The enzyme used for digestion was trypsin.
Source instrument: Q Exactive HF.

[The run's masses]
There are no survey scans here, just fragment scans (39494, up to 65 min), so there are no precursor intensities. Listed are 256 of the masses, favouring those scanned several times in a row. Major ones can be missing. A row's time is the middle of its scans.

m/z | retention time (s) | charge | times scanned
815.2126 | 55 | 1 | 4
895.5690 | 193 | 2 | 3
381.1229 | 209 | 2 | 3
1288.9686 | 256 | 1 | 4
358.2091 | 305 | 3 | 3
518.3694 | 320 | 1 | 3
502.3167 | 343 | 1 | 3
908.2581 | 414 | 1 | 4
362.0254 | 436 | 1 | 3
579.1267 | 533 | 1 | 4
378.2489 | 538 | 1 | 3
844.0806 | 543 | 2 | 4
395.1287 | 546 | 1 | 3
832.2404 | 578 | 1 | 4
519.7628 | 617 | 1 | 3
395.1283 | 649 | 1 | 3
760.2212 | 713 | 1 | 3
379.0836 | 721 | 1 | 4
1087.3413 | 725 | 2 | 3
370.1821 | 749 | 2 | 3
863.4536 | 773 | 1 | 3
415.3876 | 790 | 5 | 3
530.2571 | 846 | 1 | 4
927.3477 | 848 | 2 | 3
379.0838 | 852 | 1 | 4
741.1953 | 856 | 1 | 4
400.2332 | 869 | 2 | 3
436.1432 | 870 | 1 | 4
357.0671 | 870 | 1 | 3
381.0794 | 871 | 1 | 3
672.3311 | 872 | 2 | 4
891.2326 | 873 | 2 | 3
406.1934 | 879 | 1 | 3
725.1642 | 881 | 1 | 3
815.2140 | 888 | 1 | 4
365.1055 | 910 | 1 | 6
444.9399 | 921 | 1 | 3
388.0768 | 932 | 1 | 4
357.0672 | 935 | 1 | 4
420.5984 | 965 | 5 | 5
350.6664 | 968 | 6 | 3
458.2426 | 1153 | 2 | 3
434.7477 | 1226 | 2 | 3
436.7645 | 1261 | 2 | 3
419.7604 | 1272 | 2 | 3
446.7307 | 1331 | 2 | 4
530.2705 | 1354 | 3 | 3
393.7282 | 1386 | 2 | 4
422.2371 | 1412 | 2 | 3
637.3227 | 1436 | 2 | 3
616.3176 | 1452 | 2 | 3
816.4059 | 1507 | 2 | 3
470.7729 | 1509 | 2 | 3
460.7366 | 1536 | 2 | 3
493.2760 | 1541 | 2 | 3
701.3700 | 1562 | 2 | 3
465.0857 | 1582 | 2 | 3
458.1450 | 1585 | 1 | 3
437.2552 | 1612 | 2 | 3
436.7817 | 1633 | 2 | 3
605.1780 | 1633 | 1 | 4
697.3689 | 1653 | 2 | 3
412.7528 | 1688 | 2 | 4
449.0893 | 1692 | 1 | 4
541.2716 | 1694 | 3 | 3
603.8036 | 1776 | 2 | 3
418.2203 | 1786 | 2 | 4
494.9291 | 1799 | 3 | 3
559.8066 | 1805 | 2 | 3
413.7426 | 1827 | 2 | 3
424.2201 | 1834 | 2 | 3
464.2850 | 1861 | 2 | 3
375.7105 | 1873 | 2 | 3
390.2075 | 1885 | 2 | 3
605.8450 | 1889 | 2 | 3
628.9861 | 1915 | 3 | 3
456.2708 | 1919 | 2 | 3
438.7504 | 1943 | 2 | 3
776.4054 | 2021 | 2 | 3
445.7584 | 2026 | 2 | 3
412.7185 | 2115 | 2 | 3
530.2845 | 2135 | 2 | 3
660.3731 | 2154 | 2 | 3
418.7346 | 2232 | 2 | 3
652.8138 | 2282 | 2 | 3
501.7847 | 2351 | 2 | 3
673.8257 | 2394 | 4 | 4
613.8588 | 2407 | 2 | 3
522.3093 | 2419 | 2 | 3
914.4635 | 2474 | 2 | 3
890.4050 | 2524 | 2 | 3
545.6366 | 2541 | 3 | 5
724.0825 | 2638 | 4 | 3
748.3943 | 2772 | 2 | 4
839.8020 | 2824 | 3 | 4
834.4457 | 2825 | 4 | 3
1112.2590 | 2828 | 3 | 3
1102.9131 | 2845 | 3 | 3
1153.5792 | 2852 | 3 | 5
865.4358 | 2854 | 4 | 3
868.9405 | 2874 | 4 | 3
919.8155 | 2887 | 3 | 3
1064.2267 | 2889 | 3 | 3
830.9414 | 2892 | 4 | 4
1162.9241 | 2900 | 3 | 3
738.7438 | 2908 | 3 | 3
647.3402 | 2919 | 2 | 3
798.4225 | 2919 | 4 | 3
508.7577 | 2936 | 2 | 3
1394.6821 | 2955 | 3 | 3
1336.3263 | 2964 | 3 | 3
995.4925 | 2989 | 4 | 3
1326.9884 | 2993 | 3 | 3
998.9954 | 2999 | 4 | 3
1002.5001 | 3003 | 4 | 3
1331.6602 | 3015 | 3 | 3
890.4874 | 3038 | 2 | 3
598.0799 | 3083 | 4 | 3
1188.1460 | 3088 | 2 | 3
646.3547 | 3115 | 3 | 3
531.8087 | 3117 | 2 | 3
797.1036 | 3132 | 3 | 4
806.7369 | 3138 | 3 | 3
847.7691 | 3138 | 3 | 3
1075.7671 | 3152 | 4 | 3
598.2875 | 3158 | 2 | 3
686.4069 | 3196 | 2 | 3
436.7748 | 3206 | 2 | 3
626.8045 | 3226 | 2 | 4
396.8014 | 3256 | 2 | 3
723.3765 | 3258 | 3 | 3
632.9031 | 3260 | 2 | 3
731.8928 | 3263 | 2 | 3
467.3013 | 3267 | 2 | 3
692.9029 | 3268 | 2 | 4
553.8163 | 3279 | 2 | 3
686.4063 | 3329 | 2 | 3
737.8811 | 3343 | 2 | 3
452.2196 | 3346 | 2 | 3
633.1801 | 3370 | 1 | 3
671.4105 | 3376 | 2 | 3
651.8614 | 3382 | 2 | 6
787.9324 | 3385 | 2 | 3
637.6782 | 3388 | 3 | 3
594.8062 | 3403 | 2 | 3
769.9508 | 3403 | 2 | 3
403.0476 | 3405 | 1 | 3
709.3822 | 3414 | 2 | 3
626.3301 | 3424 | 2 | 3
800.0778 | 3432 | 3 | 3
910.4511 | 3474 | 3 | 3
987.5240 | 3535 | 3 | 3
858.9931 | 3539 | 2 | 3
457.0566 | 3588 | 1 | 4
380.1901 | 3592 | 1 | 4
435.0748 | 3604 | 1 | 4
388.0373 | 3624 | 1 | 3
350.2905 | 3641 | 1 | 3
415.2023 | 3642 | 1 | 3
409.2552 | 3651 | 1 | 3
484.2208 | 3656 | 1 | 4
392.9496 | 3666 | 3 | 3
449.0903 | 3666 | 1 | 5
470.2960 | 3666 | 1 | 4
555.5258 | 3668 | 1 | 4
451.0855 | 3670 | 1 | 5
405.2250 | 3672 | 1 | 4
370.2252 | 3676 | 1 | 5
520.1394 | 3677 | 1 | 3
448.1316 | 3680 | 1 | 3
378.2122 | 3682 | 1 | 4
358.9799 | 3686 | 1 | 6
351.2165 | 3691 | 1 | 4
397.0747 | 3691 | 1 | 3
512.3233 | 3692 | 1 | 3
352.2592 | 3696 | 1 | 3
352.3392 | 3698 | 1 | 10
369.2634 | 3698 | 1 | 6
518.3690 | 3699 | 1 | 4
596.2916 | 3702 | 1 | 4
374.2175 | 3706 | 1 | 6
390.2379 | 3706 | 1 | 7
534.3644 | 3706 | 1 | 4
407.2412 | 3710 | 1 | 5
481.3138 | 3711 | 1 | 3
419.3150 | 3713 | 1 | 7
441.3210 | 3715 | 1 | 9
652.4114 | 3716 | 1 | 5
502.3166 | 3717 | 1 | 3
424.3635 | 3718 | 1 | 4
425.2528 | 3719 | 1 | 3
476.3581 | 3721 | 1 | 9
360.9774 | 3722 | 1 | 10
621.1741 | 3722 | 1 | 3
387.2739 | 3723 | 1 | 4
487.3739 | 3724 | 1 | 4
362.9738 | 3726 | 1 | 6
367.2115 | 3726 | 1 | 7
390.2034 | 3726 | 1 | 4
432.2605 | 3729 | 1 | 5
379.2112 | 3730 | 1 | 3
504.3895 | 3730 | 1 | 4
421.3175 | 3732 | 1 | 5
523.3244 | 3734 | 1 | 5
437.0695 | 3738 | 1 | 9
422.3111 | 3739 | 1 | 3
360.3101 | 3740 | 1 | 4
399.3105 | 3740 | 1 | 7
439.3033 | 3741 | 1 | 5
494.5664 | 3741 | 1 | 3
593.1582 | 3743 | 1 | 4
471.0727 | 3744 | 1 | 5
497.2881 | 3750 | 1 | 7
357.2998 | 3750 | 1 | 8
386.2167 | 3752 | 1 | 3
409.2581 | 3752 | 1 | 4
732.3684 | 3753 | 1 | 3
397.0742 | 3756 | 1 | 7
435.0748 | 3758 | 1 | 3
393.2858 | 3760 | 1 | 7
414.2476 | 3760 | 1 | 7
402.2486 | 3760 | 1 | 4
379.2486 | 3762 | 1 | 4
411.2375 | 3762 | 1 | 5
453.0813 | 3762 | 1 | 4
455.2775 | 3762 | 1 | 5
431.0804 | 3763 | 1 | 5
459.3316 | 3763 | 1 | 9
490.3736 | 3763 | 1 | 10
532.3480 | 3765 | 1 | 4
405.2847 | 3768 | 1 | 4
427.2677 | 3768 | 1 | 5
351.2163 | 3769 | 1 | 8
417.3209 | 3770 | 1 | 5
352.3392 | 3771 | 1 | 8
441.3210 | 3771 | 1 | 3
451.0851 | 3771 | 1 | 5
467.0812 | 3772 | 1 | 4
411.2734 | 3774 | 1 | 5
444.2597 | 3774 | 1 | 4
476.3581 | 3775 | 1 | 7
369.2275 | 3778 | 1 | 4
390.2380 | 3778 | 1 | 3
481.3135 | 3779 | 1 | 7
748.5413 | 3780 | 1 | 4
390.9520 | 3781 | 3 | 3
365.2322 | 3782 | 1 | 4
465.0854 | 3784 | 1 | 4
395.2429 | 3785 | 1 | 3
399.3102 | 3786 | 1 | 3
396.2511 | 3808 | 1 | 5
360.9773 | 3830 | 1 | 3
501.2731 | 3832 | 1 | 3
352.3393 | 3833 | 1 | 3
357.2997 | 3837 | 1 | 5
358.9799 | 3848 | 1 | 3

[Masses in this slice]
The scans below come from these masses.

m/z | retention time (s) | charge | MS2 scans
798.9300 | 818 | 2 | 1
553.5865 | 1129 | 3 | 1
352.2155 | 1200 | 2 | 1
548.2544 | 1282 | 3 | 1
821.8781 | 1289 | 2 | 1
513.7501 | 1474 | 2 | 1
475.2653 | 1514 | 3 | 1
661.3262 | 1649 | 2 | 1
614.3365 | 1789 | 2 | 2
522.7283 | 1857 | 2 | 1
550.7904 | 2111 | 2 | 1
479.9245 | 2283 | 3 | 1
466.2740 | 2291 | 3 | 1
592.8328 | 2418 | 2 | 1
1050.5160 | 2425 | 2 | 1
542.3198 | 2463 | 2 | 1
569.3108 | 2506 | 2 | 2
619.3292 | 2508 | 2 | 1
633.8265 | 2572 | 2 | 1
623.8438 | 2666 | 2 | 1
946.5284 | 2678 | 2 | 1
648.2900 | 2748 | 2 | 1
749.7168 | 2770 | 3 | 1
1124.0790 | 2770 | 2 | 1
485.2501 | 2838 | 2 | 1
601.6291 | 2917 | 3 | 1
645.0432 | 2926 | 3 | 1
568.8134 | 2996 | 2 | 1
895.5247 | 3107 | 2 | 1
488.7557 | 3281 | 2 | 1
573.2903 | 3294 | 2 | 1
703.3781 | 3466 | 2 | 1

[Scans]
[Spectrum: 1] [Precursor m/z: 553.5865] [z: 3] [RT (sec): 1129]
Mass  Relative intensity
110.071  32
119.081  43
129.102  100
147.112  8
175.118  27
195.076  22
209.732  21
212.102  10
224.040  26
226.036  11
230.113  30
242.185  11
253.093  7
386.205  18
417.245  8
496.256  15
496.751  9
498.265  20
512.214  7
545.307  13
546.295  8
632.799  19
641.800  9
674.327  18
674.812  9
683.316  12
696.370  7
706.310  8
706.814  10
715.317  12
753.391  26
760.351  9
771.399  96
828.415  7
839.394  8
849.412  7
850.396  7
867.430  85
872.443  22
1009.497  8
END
Best hit: TQM(ox)SADHTPEQIER, very strong
What each peak is:
- 110.071: immonium H
- 175.118: y1
- 212.102: b2-H2O
- 230.113: b2
- 253.093: int DH
- 386.205: y6²⁺
- 417.245: y3
- 496.256: y8-H2O²⁺
- 496.751: y8-NH3²⁺
- 545.307: y4
- 632.799: y11-H2O²⁺
- 641.800: y11²⁺
- 683.316: y12-CH4SO²⁺
- 706.310: y12-H2O²⁺
- 706.814: y12-NH3²⁺
- 715.317: y12²⁺
- 753.391: y6-H2O
- 771.399: y6
- 872.443: y7
- 1009.497: y8

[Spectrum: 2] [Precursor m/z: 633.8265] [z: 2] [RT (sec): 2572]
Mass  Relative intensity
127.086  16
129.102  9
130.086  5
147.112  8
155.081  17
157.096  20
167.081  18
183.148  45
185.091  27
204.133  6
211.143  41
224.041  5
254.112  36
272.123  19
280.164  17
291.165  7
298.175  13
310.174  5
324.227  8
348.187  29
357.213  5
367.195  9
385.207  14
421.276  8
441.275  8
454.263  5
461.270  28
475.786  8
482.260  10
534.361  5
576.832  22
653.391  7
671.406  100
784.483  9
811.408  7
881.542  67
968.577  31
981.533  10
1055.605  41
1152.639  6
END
Best hit: GPMGLDALTTYK, strong
What each peak is:
- 127.086: a2
- 129.102: y1-H2O
- 130.086: y1-NH3
- 147.112: y1
- 155.081: b2
- 310.174: y2
- 482.260: y9-H2O²⁺
- 811.408: y7
Probably mixed in: LPSSPLPIIGSGK/2 at m/z 633.38, with y2 204.133, b2 211.143, y3 291.165, b3 298.175, y4 348.187, b4 385.207, y5 461.270, y7 671.406, y8 784.483, y9 881.542, y10 968.577, y11 1055.605

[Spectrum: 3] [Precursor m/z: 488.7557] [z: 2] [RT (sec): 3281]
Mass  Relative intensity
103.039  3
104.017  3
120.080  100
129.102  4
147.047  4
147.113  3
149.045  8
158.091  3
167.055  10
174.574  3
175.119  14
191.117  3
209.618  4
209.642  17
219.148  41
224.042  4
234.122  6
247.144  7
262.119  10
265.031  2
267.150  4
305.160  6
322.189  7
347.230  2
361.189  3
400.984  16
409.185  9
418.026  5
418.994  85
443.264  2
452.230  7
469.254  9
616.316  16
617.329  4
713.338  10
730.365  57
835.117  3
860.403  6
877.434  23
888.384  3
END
Best hit: VFNFFFR, very strong
What each peak is:
- 120.080: immonium F
- 158.091: y1-NH3
- 175.119: y1
- 219.148: a2
- 234.122: int FN-CO
- 247.144: b2
- 262.119: int FN
- 305.160: y2-NH3
- 322.189: y2
- 361.189: b3
- 409.185: int FNF
- 452.230: y3-NH3
- 469.254: y3
- 713.338: y5-NH3
- 730.365: y5
- 860.403: y6-NH3
- 877.434: y6

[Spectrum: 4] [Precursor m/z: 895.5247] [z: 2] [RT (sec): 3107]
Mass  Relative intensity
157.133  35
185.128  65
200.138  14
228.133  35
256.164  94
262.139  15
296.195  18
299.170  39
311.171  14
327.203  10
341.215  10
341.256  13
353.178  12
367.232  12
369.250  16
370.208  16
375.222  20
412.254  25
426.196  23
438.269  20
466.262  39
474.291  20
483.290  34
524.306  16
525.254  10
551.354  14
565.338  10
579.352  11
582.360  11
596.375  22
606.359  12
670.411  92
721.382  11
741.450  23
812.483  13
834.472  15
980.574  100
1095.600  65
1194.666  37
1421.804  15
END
Best hit: ALAINLVDPAAAPVVIDK, very strong
What each peak is:
- 157.133: a2
- 185.128: b2
- 200.138: int IN-CO
- 228.133: int IN
- 256.164: b3
- 262.139: y2
- 296.195: int PVV
- 299.170: int AIN
- 311.171: int PAAA
- 327.203: int NLV
- 341.215: int INL
- 341.256: a4
- 367.232: int APVV
- 369.250: b4
- 375.222: y3
- 412.254: int LAIN
- 466.262: b5-NH3
- 474.291: y4
- 483.290: b5
- 524.306: int PVVID
- 579.352: b6-NH3
- 596.375: b6
- 670.411: y6
- 741.450: y7
- 812.483: y8
- 980.574: y10
- 1095.600: y11
- 1194.666: y12
- 1421.804: y14

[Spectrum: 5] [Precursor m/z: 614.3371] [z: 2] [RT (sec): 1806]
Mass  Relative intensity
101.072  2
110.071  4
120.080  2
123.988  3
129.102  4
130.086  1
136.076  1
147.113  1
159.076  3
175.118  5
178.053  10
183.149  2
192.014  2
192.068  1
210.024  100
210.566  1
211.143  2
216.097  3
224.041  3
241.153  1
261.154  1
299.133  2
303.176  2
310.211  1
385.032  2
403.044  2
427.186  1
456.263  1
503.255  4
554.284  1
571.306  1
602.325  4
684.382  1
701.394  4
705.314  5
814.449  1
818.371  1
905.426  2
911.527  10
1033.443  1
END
Best hit: TGGTPLVVAEGAR, very strong
What each peak is:
- 159.076: b2
- 175.118: y1
- 216.097: b3
- 299.133: b4-H2O
- 303.176: y3
- 456.263: y9²⁺
- 503.255: y5
- 602.325: y6
- 701.394: y7
- 911.527: y9

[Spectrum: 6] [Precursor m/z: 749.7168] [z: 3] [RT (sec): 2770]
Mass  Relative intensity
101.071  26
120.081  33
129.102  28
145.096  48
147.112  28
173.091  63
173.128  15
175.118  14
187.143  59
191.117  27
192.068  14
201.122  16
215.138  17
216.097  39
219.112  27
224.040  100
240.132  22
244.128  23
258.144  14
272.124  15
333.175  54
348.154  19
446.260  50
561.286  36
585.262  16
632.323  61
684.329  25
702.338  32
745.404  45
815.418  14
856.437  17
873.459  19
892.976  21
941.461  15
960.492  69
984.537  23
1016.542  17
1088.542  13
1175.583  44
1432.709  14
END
Best hit: TAASSAGGVIGSLSQSQLADIGEK, very strong
What each peak is:
- 101.071: immonium Q
- 129.102: y1-H2O
- 145.096: a2
- 147.112: y1
- 173.091: b2
- 173.128: int SL-CO
- 201.122: int SL
- 216.097: int SQ
- 244.128: b3
- 258.144: y2-H2O
- 333.175: y3
- 446.260: y4
- 561.286: y5
- 585.262: b8-H2O
- 632.323: y6
- 684.329: b9-H2O
- 702.338: b9
- 745.404: y7
- 815.418: b10
- 856.437: y8-NH3
- 873.459: y8
- 941.461: b12-H2O
- 960.492: y9
- 1088.542: y10
- 1175.583: y11
- 1432.709: y14

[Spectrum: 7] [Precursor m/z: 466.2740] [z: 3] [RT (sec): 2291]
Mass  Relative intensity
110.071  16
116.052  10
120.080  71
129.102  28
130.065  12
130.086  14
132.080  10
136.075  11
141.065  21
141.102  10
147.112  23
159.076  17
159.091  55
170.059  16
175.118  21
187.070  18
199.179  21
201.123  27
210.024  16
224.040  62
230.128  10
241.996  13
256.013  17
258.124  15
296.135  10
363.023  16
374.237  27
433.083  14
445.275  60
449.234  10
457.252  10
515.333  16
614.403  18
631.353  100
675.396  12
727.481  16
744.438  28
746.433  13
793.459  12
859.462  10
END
Best hit: FQTGHVIVGLGLR, moderate
What each peak is:
- 110.071: immonium H
- 120.080: immonium F
- 175.118: y1
- 258.124: b2-H2O
- 515.333: y5
- 614.403: y6
- 727.481: y7
Probably mixed in: ADIWAGGLK/2 at m/z 465.76, with y1 147.112, b2 187.070, y4 374.237, y5 445.275, y6 631.353, y7 744.438, y8 859.462

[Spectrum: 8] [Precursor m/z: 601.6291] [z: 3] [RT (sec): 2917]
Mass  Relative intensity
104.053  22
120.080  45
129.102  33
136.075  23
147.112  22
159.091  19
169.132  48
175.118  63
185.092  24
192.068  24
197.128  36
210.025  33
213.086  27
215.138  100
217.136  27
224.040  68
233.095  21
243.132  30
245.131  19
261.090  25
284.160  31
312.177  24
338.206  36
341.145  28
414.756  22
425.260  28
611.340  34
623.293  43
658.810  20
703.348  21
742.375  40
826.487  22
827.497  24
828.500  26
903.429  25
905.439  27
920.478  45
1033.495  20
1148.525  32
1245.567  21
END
Best hit: EILMAPDQYMWLHR, very strong
What each peak is:
- 104.053: immonium M
- 136.075: immonium Y
- 159.091: immonium W
- 175.118: y1
- 185.092: int PD-CO
- 213.086: int PD
- 215.138: a2
- 217.136: int LM-CO
- 243.132: b2
- 245.131: int LM
- 312.177: y2
- 338.206: b3-H2O
- 341.145: int PDQ
- 425.260: y3
- 611.340: y4
- 623.293: y9²⁺
- 658.810: y10²⁺
- 742.375: y5
- 905.439: y6
- 1033.495: y7
- 1148.525: y8
- 1245.567: y9

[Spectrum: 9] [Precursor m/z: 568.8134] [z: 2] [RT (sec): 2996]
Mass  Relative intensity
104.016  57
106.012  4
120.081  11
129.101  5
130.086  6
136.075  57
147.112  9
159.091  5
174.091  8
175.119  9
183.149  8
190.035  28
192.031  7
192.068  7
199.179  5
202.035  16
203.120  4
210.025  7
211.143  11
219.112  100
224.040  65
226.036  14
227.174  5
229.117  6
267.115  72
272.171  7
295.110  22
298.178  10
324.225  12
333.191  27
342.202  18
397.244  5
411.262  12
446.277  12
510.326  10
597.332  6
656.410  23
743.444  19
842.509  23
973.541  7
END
Best hit: YMVSPLLWK, very strong
What each peak is:
- 129.101: y1-H2O
- 130.086: y1-NH3
- 136.075: immonium Y
- 147.112: y1
- 159.091: immonium W
- 267.115: a2
- 295.110: b2
- 324.225: int PLL
- 333.191: y2
- 397.244: int VSPL
- 411.262: int SPLL
- 446.277: y3
- 656.410: y5
- 743.444: y6
- 842.509: y7
- 973.541: y8

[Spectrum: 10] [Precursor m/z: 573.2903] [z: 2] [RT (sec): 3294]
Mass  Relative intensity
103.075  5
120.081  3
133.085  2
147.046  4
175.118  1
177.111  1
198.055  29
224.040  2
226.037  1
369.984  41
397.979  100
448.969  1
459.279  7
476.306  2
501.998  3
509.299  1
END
Best hit: unknown

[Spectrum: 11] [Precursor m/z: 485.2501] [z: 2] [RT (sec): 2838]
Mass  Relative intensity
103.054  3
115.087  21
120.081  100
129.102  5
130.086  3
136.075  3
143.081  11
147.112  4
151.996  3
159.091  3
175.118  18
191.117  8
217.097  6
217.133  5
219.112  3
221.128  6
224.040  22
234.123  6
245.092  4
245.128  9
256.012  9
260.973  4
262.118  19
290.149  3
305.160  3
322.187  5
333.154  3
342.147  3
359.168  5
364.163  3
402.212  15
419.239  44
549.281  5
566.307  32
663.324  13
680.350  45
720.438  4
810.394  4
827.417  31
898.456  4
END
Best hit: AAFNFPFR, very strong
What each peak is:
- 115.087: a2
- 120.081: immonium F
- 143.081: b2
- 175.118: y1
- 191.117: int AF-CO
- 217.133: int FP-CO
- 219.112: int AF
- 234.123: int FN-CO
- 245.128: int FP
- 262.118: int FN
- 290.149: b3
- 305.160: y2-NH3
- 322.187: y2
- 333.154: int AFN
- 359.168: int NFP
- 402.212: y3-NH3
- 419.239: y3
- 549.281: y4-NH3
- 566.307: y4
- 663.324: y5-NH3
- 680.350: y5
- 810.394: y6-NH3
- 827.417: y6
- 898.456: y7

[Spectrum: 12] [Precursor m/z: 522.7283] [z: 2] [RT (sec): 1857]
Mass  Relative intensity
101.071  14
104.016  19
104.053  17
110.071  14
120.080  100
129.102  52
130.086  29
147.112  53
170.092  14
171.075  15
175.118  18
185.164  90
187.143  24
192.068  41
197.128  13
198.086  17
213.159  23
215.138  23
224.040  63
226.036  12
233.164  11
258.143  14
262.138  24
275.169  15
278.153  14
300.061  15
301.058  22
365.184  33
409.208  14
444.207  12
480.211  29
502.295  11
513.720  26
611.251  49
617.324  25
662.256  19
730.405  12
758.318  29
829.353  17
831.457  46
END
Best hit: QSAFMDSMK, very strong
What each peak is:
- 101.071: a1
- 104.053: immonium M
- 120.080: immonium F
- 129.102: y1-H2O
- 130.086: y1-NH3
- 147.112: y1
- 198.086: b2-H2O
- 278.153: y2
- 365.184: y3
- 480.211: y4
- 513.720: parent-H2O²⁺
- 611.251: y5
- 662.256: b6-H2O
- 758.318: y6
- 829.353: y7
Probably mixed in: LVTIDNIQK/2 at m/z 522.31, with b2 213.159, y2 275.169, y4 502.295, y5 617.324, y6 730.405, y7 831.457

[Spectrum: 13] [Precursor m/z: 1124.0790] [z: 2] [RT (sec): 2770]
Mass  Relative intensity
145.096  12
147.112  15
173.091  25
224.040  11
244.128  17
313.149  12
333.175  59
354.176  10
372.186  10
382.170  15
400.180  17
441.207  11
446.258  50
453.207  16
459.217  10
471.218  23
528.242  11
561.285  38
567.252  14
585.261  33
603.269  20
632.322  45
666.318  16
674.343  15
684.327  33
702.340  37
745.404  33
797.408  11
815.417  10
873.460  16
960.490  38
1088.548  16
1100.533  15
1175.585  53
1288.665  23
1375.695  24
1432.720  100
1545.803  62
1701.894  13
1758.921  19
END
The same neutral mass as scan 6, at another charge and at about the same time. The peaks in common include that scan's y5, y6, y7, y8, y9, y10, y11 and y14.
Best hit: TAASSAGGVIGSLSQSQLADIGEK, very strong
What each peak is:
- 145.096: a2
- 147.112: y1
- 173.091: b2
- 244.128: b3
- 313.149: b4-H2O
- 333.175: y3
- 400.180: b5-H2O
- 446.258: y4
- 471.218: b6-H2O
- 528.242: b7-H2O
- 561.285: y5
- 585.261: b8-H2O
- 603.269: b8
- 632.322: y6
- 674.343: a9
- 684.327: b9-H2O
- 702.340: b9
- 745.404: y7
- 797.408: b10-H2O
- 815.417: b10
- 873.460: y8
- 960.490: y9
- 1088.548: y10
- 1175.585: y11
- 1288.665: y12
- 1375.695: y13
- 1432.720: y14
- 1545.803: y15
- 1701.894: y17
- 1758.921: y18

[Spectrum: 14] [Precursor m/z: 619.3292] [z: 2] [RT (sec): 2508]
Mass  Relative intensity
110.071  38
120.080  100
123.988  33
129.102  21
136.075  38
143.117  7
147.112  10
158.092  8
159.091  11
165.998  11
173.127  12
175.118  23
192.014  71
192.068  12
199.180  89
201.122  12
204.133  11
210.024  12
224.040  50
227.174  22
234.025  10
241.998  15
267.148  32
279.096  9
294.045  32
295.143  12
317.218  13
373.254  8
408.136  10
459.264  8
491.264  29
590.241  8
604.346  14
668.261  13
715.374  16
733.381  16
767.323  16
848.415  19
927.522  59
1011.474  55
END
Best hit: IIYDELC[+71.0371]LGK, strong
What each peak is:
- 129.102: y1-H2O
- 136.075: immonium Y
- 147.112: y1
- 199.180: a2
- 204.133: y2
- 227.174: b2
- 317.218: y3
- 408.136: int YDE
- 491.264: y4
- 604.346: y5
- 715.374: y6-H2O
- 733.381: y6
- 848.415: y7
- 1011.474: y8

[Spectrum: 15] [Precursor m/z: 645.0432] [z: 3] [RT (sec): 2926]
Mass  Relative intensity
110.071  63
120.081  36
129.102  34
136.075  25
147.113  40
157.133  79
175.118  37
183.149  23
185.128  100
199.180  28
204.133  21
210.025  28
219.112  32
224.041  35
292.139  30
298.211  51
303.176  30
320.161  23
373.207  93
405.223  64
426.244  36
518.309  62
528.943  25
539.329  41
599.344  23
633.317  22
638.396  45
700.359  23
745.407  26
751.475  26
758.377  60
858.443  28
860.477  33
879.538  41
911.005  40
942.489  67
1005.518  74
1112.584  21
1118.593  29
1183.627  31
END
Best hit: LALLPGHLLPYSATLPEK, weak / IALLPGHLLPYSATLPEK, weak
The I/L forms fit the peaks equally well.
What each peak is, taking the likeliest candidate:
- 110.071: immonium H
- 129.102: y1-H2O
- 136.075: immonium Y
- 147.113: y1
- 157.133: a2
- 185.128: b2
- 292.139: int PGH
- 298.211: b3
- 373.207: y3
- 405.223: int LPGH
- 518.309: int PGHLL
- 745.407: y7
- 1005.518: y9

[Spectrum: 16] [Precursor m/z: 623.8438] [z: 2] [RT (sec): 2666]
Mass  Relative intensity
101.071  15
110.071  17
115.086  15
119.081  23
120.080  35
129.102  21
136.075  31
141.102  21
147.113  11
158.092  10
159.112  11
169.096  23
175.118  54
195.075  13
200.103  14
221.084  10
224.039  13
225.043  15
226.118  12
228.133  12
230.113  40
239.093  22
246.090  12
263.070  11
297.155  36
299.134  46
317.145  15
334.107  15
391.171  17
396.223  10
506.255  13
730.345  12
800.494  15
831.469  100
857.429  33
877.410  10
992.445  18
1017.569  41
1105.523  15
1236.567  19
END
Best hit: TQSVPAIFLDR, strong
What each peak is:
- 101.071: immonium Q
- 120.080: immonium F
- 158.092: y1-NH3
- 175.118: y1
- 230.113: b2
- 299.134: b3-H2O
- 317.145: b3
- 831.469: y7
- 1017.569: y9

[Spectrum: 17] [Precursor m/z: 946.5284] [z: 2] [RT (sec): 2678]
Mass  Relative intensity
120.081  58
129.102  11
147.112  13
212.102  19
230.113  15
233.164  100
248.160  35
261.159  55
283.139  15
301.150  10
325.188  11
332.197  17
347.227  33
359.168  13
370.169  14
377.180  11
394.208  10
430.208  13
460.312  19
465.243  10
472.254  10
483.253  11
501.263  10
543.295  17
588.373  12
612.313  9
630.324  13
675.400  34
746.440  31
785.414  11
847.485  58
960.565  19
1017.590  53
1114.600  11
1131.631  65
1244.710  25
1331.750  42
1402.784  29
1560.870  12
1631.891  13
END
Best hit: FIAGTASLNGLTASQIVTK, very strong
What each peak is:
- 120.081: immonium F
- 129.102: y1-H2O
- 147.112: y1
- 212.102: int AGT-H2O
- 230.113: int AGT
- 233.164: a2
- 248.160: y2
- 261.159: b2
- 301.150: int AGTA
- 332.197: b3
- 347.227: y3
- 460.312: y4
- 472.254: b5-H2O
- 543.295: b6-H2O
- 588.373: y5
- 630.324: b7-H2O
- 675.400: y6
- 746.440: y7
- 847.485: y8
- 960.565: y9
- 1017.590: y10
- 1114.600: y11-NH3
- 1131.631: y11
- 1244.710: y12
- 1331.750: y13
- 1402.784: y14
- 1560.870: y16
- 1631.891: y17

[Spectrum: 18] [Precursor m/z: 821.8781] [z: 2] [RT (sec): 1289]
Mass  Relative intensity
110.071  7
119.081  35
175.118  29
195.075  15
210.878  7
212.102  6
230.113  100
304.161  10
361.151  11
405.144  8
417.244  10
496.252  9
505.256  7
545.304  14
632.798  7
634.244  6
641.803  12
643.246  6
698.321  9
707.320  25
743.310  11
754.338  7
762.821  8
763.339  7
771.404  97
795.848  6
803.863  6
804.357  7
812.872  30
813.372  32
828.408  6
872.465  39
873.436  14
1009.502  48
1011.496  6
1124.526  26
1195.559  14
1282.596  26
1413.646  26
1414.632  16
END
Against scan 1, the neutral mass is about 16.00 Da lighter. Recurring here: scan 1's b2, y1, y3, y4, y6, y8 and y11²⁺. Moved by the same mass, divided by the ion's charge: scan 1's y12²⁺ to 707.320.
Best hit: TQMSADHTPEQIER, very strong
What each peak is:
- 110.071: immonium H
- 175.118: y1
- 212.102: b2-H2O
- 230.113: b2
- 304.161: y2
- 361.151: b3
- 405.144: int MSAD
- 417.244: y3
- 496.252: y8-H2O²⁺
- 505.256: y8²⁺
- 545.304: y4
- 632.798: y11-H2O²⁺
- 634.244: b6
- 641.803: y11²⁺
- 698.321: y12-H2O²⁺
- 707.320: y12²⁺
- 771.404: y6
- 812.872: parent-H2O²⁺
- 813.372: parent-NH3²⁺
- 1009.502: y8
- 1124.526: y9
- 1195.559: y10
- 1282.596: y11
- 1413.646: y12

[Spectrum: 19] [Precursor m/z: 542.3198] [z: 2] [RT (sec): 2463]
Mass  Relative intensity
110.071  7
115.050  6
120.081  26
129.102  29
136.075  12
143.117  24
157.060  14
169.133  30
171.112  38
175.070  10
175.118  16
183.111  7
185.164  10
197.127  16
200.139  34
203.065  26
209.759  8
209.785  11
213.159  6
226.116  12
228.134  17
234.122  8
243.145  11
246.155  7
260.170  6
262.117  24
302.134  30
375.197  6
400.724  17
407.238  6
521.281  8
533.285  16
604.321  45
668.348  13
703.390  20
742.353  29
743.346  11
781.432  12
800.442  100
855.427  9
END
Best hit: AVIPVAGLGMR, very strong
What each peak is:
- 143.117: a2
- 171.112: b2
- 175.118: y1
- 228.134: int VAG
- 400.724: y8²⁺
- 533.285: y5
- 604.321: y6
- 703.390: y7
- 800.442: y8

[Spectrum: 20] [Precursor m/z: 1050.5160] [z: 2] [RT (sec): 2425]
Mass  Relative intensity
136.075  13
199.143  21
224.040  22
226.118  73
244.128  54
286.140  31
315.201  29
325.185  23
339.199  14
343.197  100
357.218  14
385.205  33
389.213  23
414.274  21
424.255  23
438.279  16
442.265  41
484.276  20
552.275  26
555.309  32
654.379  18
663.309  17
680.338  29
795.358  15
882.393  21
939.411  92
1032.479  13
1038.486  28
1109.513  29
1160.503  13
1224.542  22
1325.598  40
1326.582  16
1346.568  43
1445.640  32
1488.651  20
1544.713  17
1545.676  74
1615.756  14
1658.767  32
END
Best hit: GSVVVLGYTDAVGSDQYNQK, very strong
What each peak is:
- 136.075: immonium Y
- 199.143: int VV
- 226.118: b3-H2O
- 244.128: b3
- 286.140: int DAV
- 315.201: a4
- 325.185: b4-H2O
- 343.197: b4
- 389.213: y3
- 424.255: b5-H2O
- 442.265: b5
- 552.275: y4
- 663.309: y12²⁺
- 680.338: y5
- 795.358: y6
- 882.393: y7
- 939.411: y8
- 1038.486: y9
- 1109.513: y10
- 1224.542: y11
- 1325.598: y12
- 1488.651: y13
- 1545.676: y14
- 1658.767: y15

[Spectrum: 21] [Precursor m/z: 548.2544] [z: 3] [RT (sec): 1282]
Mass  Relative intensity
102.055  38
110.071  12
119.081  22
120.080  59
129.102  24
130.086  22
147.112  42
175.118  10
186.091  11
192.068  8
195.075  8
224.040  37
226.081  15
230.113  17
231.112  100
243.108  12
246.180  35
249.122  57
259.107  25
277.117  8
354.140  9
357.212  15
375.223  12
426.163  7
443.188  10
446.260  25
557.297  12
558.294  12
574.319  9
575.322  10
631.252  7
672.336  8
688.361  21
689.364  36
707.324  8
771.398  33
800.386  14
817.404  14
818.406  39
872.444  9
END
The same neutral mass as scan 18, at another charge and at about the same time. Shared peaks include scan 18's b2, y1, y6 and y12²⁺.
Best hit: TQMSADHTPEQIER, strong
What each peak is:
- 102.055: immonium E
- 110.071: immonium H
- 175.118: y1
- 230.113: b2
- 707.324: y12²⁺
- 771.398: y6
- 872.444: y7
Probably mixed in: EFENQAEVK/2 at m/z 547.26, with y1 147.112, y2 246.180, b2 277.117, y3 375.223, y4 446.260, y5 574.319, y6 688.361, y7 817.404

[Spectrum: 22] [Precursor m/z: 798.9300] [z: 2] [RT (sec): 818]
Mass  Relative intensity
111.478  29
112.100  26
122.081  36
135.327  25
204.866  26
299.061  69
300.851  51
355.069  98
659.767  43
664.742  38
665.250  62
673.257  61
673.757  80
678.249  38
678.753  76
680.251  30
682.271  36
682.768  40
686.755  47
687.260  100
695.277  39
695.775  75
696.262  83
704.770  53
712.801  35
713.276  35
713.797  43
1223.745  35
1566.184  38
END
Best hit: no confident match

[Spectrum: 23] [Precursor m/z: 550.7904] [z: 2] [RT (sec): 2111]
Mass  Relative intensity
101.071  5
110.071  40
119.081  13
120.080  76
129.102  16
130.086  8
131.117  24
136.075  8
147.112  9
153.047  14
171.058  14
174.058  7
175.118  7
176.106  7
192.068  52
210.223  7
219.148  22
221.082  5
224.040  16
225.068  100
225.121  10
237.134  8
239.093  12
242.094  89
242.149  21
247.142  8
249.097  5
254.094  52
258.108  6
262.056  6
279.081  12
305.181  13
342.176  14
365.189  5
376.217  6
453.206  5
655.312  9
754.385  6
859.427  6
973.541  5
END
Best hit: LQEFLQHVS, strong
What each peak is:
- 101.071: immonium Q
- 110.071: immonium H
- 120.080: immonium F
- 225.121: b2-NH3
- 242.149: b2
- 342.176: y3
- 453.206: y4-NH3
- 859.427: y7

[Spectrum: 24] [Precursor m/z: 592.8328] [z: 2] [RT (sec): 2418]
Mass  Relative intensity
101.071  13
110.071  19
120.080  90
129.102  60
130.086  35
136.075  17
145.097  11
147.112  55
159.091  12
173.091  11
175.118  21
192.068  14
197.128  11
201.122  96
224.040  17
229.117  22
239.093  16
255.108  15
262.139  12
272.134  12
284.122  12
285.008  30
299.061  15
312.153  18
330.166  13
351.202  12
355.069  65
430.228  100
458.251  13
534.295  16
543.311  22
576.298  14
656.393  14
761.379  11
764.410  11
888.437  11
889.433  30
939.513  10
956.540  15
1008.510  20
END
Best hit: DITAQLLPADK, strong
What each peak is:
- 101.071: immonium Q
- 129.102: y1-H2O
- 130.086: y1-NH3
- 145.097: int TA-CO
- 147.112: y1
- 173.091: int TA
- 201.122: a2
- 229.117: b2
- 262.139: y2
- 284.122: int PAD
- 312.153: b3-H2O
- 330.166: b3
- 430.228: y4
- 543.311: y5
- 656.393: y6
- 939.513: y9-NH3
- 956.540: y9

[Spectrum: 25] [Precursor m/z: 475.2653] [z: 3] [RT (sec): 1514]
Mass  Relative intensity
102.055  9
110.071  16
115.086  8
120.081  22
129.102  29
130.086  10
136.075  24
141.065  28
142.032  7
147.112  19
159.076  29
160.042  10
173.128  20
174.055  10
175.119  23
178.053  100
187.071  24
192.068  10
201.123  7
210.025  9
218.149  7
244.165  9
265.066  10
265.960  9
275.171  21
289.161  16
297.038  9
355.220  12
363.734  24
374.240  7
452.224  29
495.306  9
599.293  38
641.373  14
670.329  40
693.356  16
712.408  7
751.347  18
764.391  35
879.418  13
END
Best hit: RKVEQIAFYGGR, very strong
What each peak is:
- 102.055: immonium E
- 120.081: immonium F
- 136.075: immonium Y
- 175.119: y1
- 289.161: y3
- 452.224: y4
- 495.306: b4-H2O
- 599.293: y5
- 641.373: b5
- 670.329: y6

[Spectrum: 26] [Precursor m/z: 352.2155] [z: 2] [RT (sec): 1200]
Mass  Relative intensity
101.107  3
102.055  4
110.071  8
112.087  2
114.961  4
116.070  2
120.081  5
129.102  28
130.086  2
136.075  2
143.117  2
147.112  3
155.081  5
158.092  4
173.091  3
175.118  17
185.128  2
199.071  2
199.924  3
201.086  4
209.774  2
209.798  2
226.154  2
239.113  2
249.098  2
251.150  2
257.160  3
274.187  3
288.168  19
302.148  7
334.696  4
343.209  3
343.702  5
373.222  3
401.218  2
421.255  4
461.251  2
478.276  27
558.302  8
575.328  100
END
Best hit: no confident match

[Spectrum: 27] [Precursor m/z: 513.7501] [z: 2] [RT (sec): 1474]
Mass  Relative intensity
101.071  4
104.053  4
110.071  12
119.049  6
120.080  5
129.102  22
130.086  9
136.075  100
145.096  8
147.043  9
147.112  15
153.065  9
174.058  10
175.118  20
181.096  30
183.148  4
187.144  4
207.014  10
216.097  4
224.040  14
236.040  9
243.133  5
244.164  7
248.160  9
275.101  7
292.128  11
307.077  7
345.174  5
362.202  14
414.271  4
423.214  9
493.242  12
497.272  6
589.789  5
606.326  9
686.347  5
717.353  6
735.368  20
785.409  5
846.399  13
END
Best hit: YGAEMIGSAK, moderate
What each peak is:
- 104.053: immonium M
- 129.102: y1-H2O
- 130.086: y1-NH3
- 136.075: immonium Y
- 147.112: y1
- 216.097: int GSA
- 292.128: b3
- 345.174: y4-NH3
- 362.202: y4
- 423.214: y9-H2O²⁺
- 606.326: y6
- 717.353: y7-H2O
- 735.368: y7
- 846.399: y9-NH3

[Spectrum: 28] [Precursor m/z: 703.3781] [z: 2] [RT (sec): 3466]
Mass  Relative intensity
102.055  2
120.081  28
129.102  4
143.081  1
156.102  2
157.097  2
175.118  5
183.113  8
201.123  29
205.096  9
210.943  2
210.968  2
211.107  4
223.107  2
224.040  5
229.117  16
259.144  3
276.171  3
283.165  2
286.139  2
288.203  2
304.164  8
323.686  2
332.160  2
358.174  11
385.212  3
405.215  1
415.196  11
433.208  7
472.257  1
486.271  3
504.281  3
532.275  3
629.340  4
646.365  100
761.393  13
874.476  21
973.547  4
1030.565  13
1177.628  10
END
Best hit: EVFGVLDPFNIR, very strong
What each peak is:
- 102.055: a1
- 120.081: immonium F
- 129.102: int GV-CO
- 157.097: int GV
- 175.118: y1
- 201.123: a2
- 205.096: int FG
- 211.107: b2-H2O
- 229.117: b2
- 288.203: y2
- 304.164: int VFG
- 358.174: b3-H2O
- 405.215: a4
- 415.196: b4-H2O
- 433.208: b4
- 472.257: int PFNI
- 504.281: a5
- 532.275: b5
- 629.340: y5-NH3
- 646.365: y5
- 761.393: y6
- 874.476: y7
- 973.547: y8
- 1030.565: y9
- 1177.628: y10

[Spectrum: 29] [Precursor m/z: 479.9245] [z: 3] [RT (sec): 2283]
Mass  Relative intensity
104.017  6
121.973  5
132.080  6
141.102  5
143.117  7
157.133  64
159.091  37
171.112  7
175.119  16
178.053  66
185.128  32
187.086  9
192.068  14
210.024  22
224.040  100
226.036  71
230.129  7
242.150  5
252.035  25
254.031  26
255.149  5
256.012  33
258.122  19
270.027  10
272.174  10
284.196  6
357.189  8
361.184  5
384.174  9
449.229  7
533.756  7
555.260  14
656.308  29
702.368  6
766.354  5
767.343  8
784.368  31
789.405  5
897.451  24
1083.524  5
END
Best hit: AIVAWLQTGHADR, very strong
What each peak is:
- 157.133: a2
- 159.091: immonium W
- 175.119: y1
- 185.128: b2
- 284.196: b3
- 357.189: int VAW
- 361.184: y3
- 384.174: y7-NH3²⁺
- 449.229: y8²⁺
- 533.756: y9-NH3²⁺
- 555.260: y5
- 656.308: y6
- 766.354: y7-H2O
- 767.343: y7-NH3
- 784.368: y7
- 897.451: y8
- 1083.524: y9

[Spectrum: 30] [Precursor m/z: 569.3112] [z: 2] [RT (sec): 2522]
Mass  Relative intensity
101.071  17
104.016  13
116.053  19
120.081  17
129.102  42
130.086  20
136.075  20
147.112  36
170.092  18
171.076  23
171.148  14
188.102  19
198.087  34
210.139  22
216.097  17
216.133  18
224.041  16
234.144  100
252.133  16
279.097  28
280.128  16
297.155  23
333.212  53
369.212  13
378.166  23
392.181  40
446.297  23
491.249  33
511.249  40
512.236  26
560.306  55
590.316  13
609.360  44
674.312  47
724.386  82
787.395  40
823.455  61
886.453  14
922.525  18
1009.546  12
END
Best hit: QSVVDYLVSK, very strong
What each peak is:
- 101.071: a1
- 129.102: y1-H2O
- 130.086: y1-NH3
- 136.075: immonium Y
- 147.112: y1
- 188.102: a2
- 198.087: b2-H2O
- 216.097: b2
- 216.133: y2-H2O
- 234.144: y2
- 279.097: int DY
- 297.155: b3-H2O
- 333.212: y3
- 378.166: int VDY
- 392.181: int DYL
- 446.297: y4
- 491.249: int VDYL
- 511.249: b5-H2O
- 512.236: b5-NH3
- 560.306: parent-H2O²⁺
- 609.360: y5
- 674.312: b6-H2O
- 724.386: y6
- 787.395: b7-H2O
- 823.455: y7
- 922.525: y8
- 1009.546: y9

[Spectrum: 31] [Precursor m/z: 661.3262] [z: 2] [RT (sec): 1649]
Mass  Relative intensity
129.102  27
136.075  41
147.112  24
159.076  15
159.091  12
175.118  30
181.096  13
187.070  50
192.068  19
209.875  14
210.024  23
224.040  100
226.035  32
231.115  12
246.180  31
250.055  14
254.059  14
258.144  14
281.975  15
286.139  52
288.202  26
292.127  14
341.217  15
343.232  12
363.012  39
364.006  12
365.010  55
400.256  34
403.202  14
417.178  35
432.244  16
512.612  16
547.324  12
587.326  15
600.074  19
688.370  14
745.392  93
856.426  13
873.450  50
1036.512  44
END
Best hit: DAVYQGTALNGGR, very strong
What each peak is:
- 136.075: immonium Y
- 159.076: a2
- 175.118: y1
- 187.070: b2
- 258.144: a3
- 286.139: b3
- 292.127: int YQ
- 403.202: y4
- 587.326: y6
- 688.370: y7
- 745.392: y8
- 856.426: y9-NH3
- 873.450: y9
- 1036.512: y10

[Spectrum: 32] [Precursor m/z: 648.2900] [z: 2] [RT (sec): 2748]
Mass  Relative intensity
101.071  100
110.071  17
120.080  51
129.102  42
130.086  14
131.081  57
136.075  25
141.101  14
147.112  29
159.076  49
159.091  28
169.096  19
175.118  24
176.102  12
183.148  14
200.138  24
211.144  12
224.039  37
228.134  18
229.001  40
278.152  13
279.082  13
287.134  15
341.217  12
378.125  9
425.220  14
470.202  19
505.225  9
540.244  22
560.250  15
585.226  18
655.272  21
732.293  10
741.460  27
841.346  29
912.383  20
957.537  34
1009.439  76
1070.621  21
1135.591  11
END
Best hit: SAQPAWDDFMK, very strong
What each peak is:
- 101.071: immonium Q
- 120.080: immonium F
- 129.102: y1-H2O
- 130.086: y1-NH3
- 131.081: a2
- 141.101: int PA-CO
- 147.112: y1
- 159.076: b2
- 159.091: immonium W
- 169.096: int PA
- 278.152: y2
- 287.134: b3
- 378.125: int DDF
- 425.220: y3
- 470.202: int PAWD
- 505.225: y8²⁺
- 540.244: y4
- 560.250: y9-H2O²⁺
- 585.226: int PAWDD
- 655.272: y5
- 732.293: int PAWDDF
- 841.346: y6
- 912.383: y7
- 1009.439: y8

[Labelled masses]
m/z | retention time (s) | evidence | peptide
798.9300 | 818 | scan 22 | not assigned
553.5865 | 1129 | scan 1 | TQM(ox)SADHTPEQIER
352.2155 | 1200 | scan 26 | not assigned
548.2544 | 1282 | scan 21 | TQMSADHTPEQIER
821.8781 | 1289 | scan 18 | TQMSADHTPEQIER
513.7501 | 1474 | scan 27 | YGAEMIGSAK (uncertain)
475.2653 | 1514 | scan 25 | RKVEQIAFYGGR
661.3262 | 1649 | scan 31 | DAVYQGTALNGGR
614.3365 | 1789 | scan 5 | TGGTPLVVAEGAR
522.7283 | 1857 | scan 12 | QSAFMDSMK
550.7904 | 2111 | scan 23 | LQEFLQHVS
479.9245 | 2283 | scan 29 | AIVAWLQTGHADR
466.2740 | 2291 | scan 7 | FQTGHVIVGLGLR (uncertain)
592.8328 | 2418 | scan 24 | DITAQLLPADK
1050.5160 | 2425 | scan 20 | GSVVVLGYTDAVGSDQYNQK
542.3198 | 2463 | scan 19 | AVIPVAGLGMR
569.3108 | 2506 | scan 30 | QSVVDYLVSK
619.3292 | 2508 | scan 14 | IIYDELC[+71.0371]LGK
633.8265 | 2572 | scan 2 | GPMGLDALTTYK
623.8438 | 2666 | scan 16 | TQSVPAIFLDR
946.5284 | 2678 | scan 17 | FIAGTASLNGLTASQIVTK
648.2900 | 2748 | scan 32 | SAQPAWDDFMK
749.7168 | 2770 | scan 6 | TAASSAGGVIGSLSQSQLADIGEK
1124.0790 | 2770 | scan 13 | TAASSAGGVIGSLSQSQLADIGEK
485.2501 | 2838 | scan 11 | AAFNFPFR
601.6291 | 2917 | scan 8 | EILMAPDQYMWLHR
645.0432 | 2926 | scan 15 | LALLPGHLLPYSATLPEK (I or L uncertain)
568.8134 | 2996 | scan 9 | YMVSPLLWK
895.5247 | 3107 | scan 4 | ALAINLVDPAAAPVVIDK
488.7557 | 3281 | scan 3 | VFNFFFR
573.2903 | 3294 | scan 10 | not assigned
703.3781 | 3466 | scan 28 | EVFGVLDPFNIR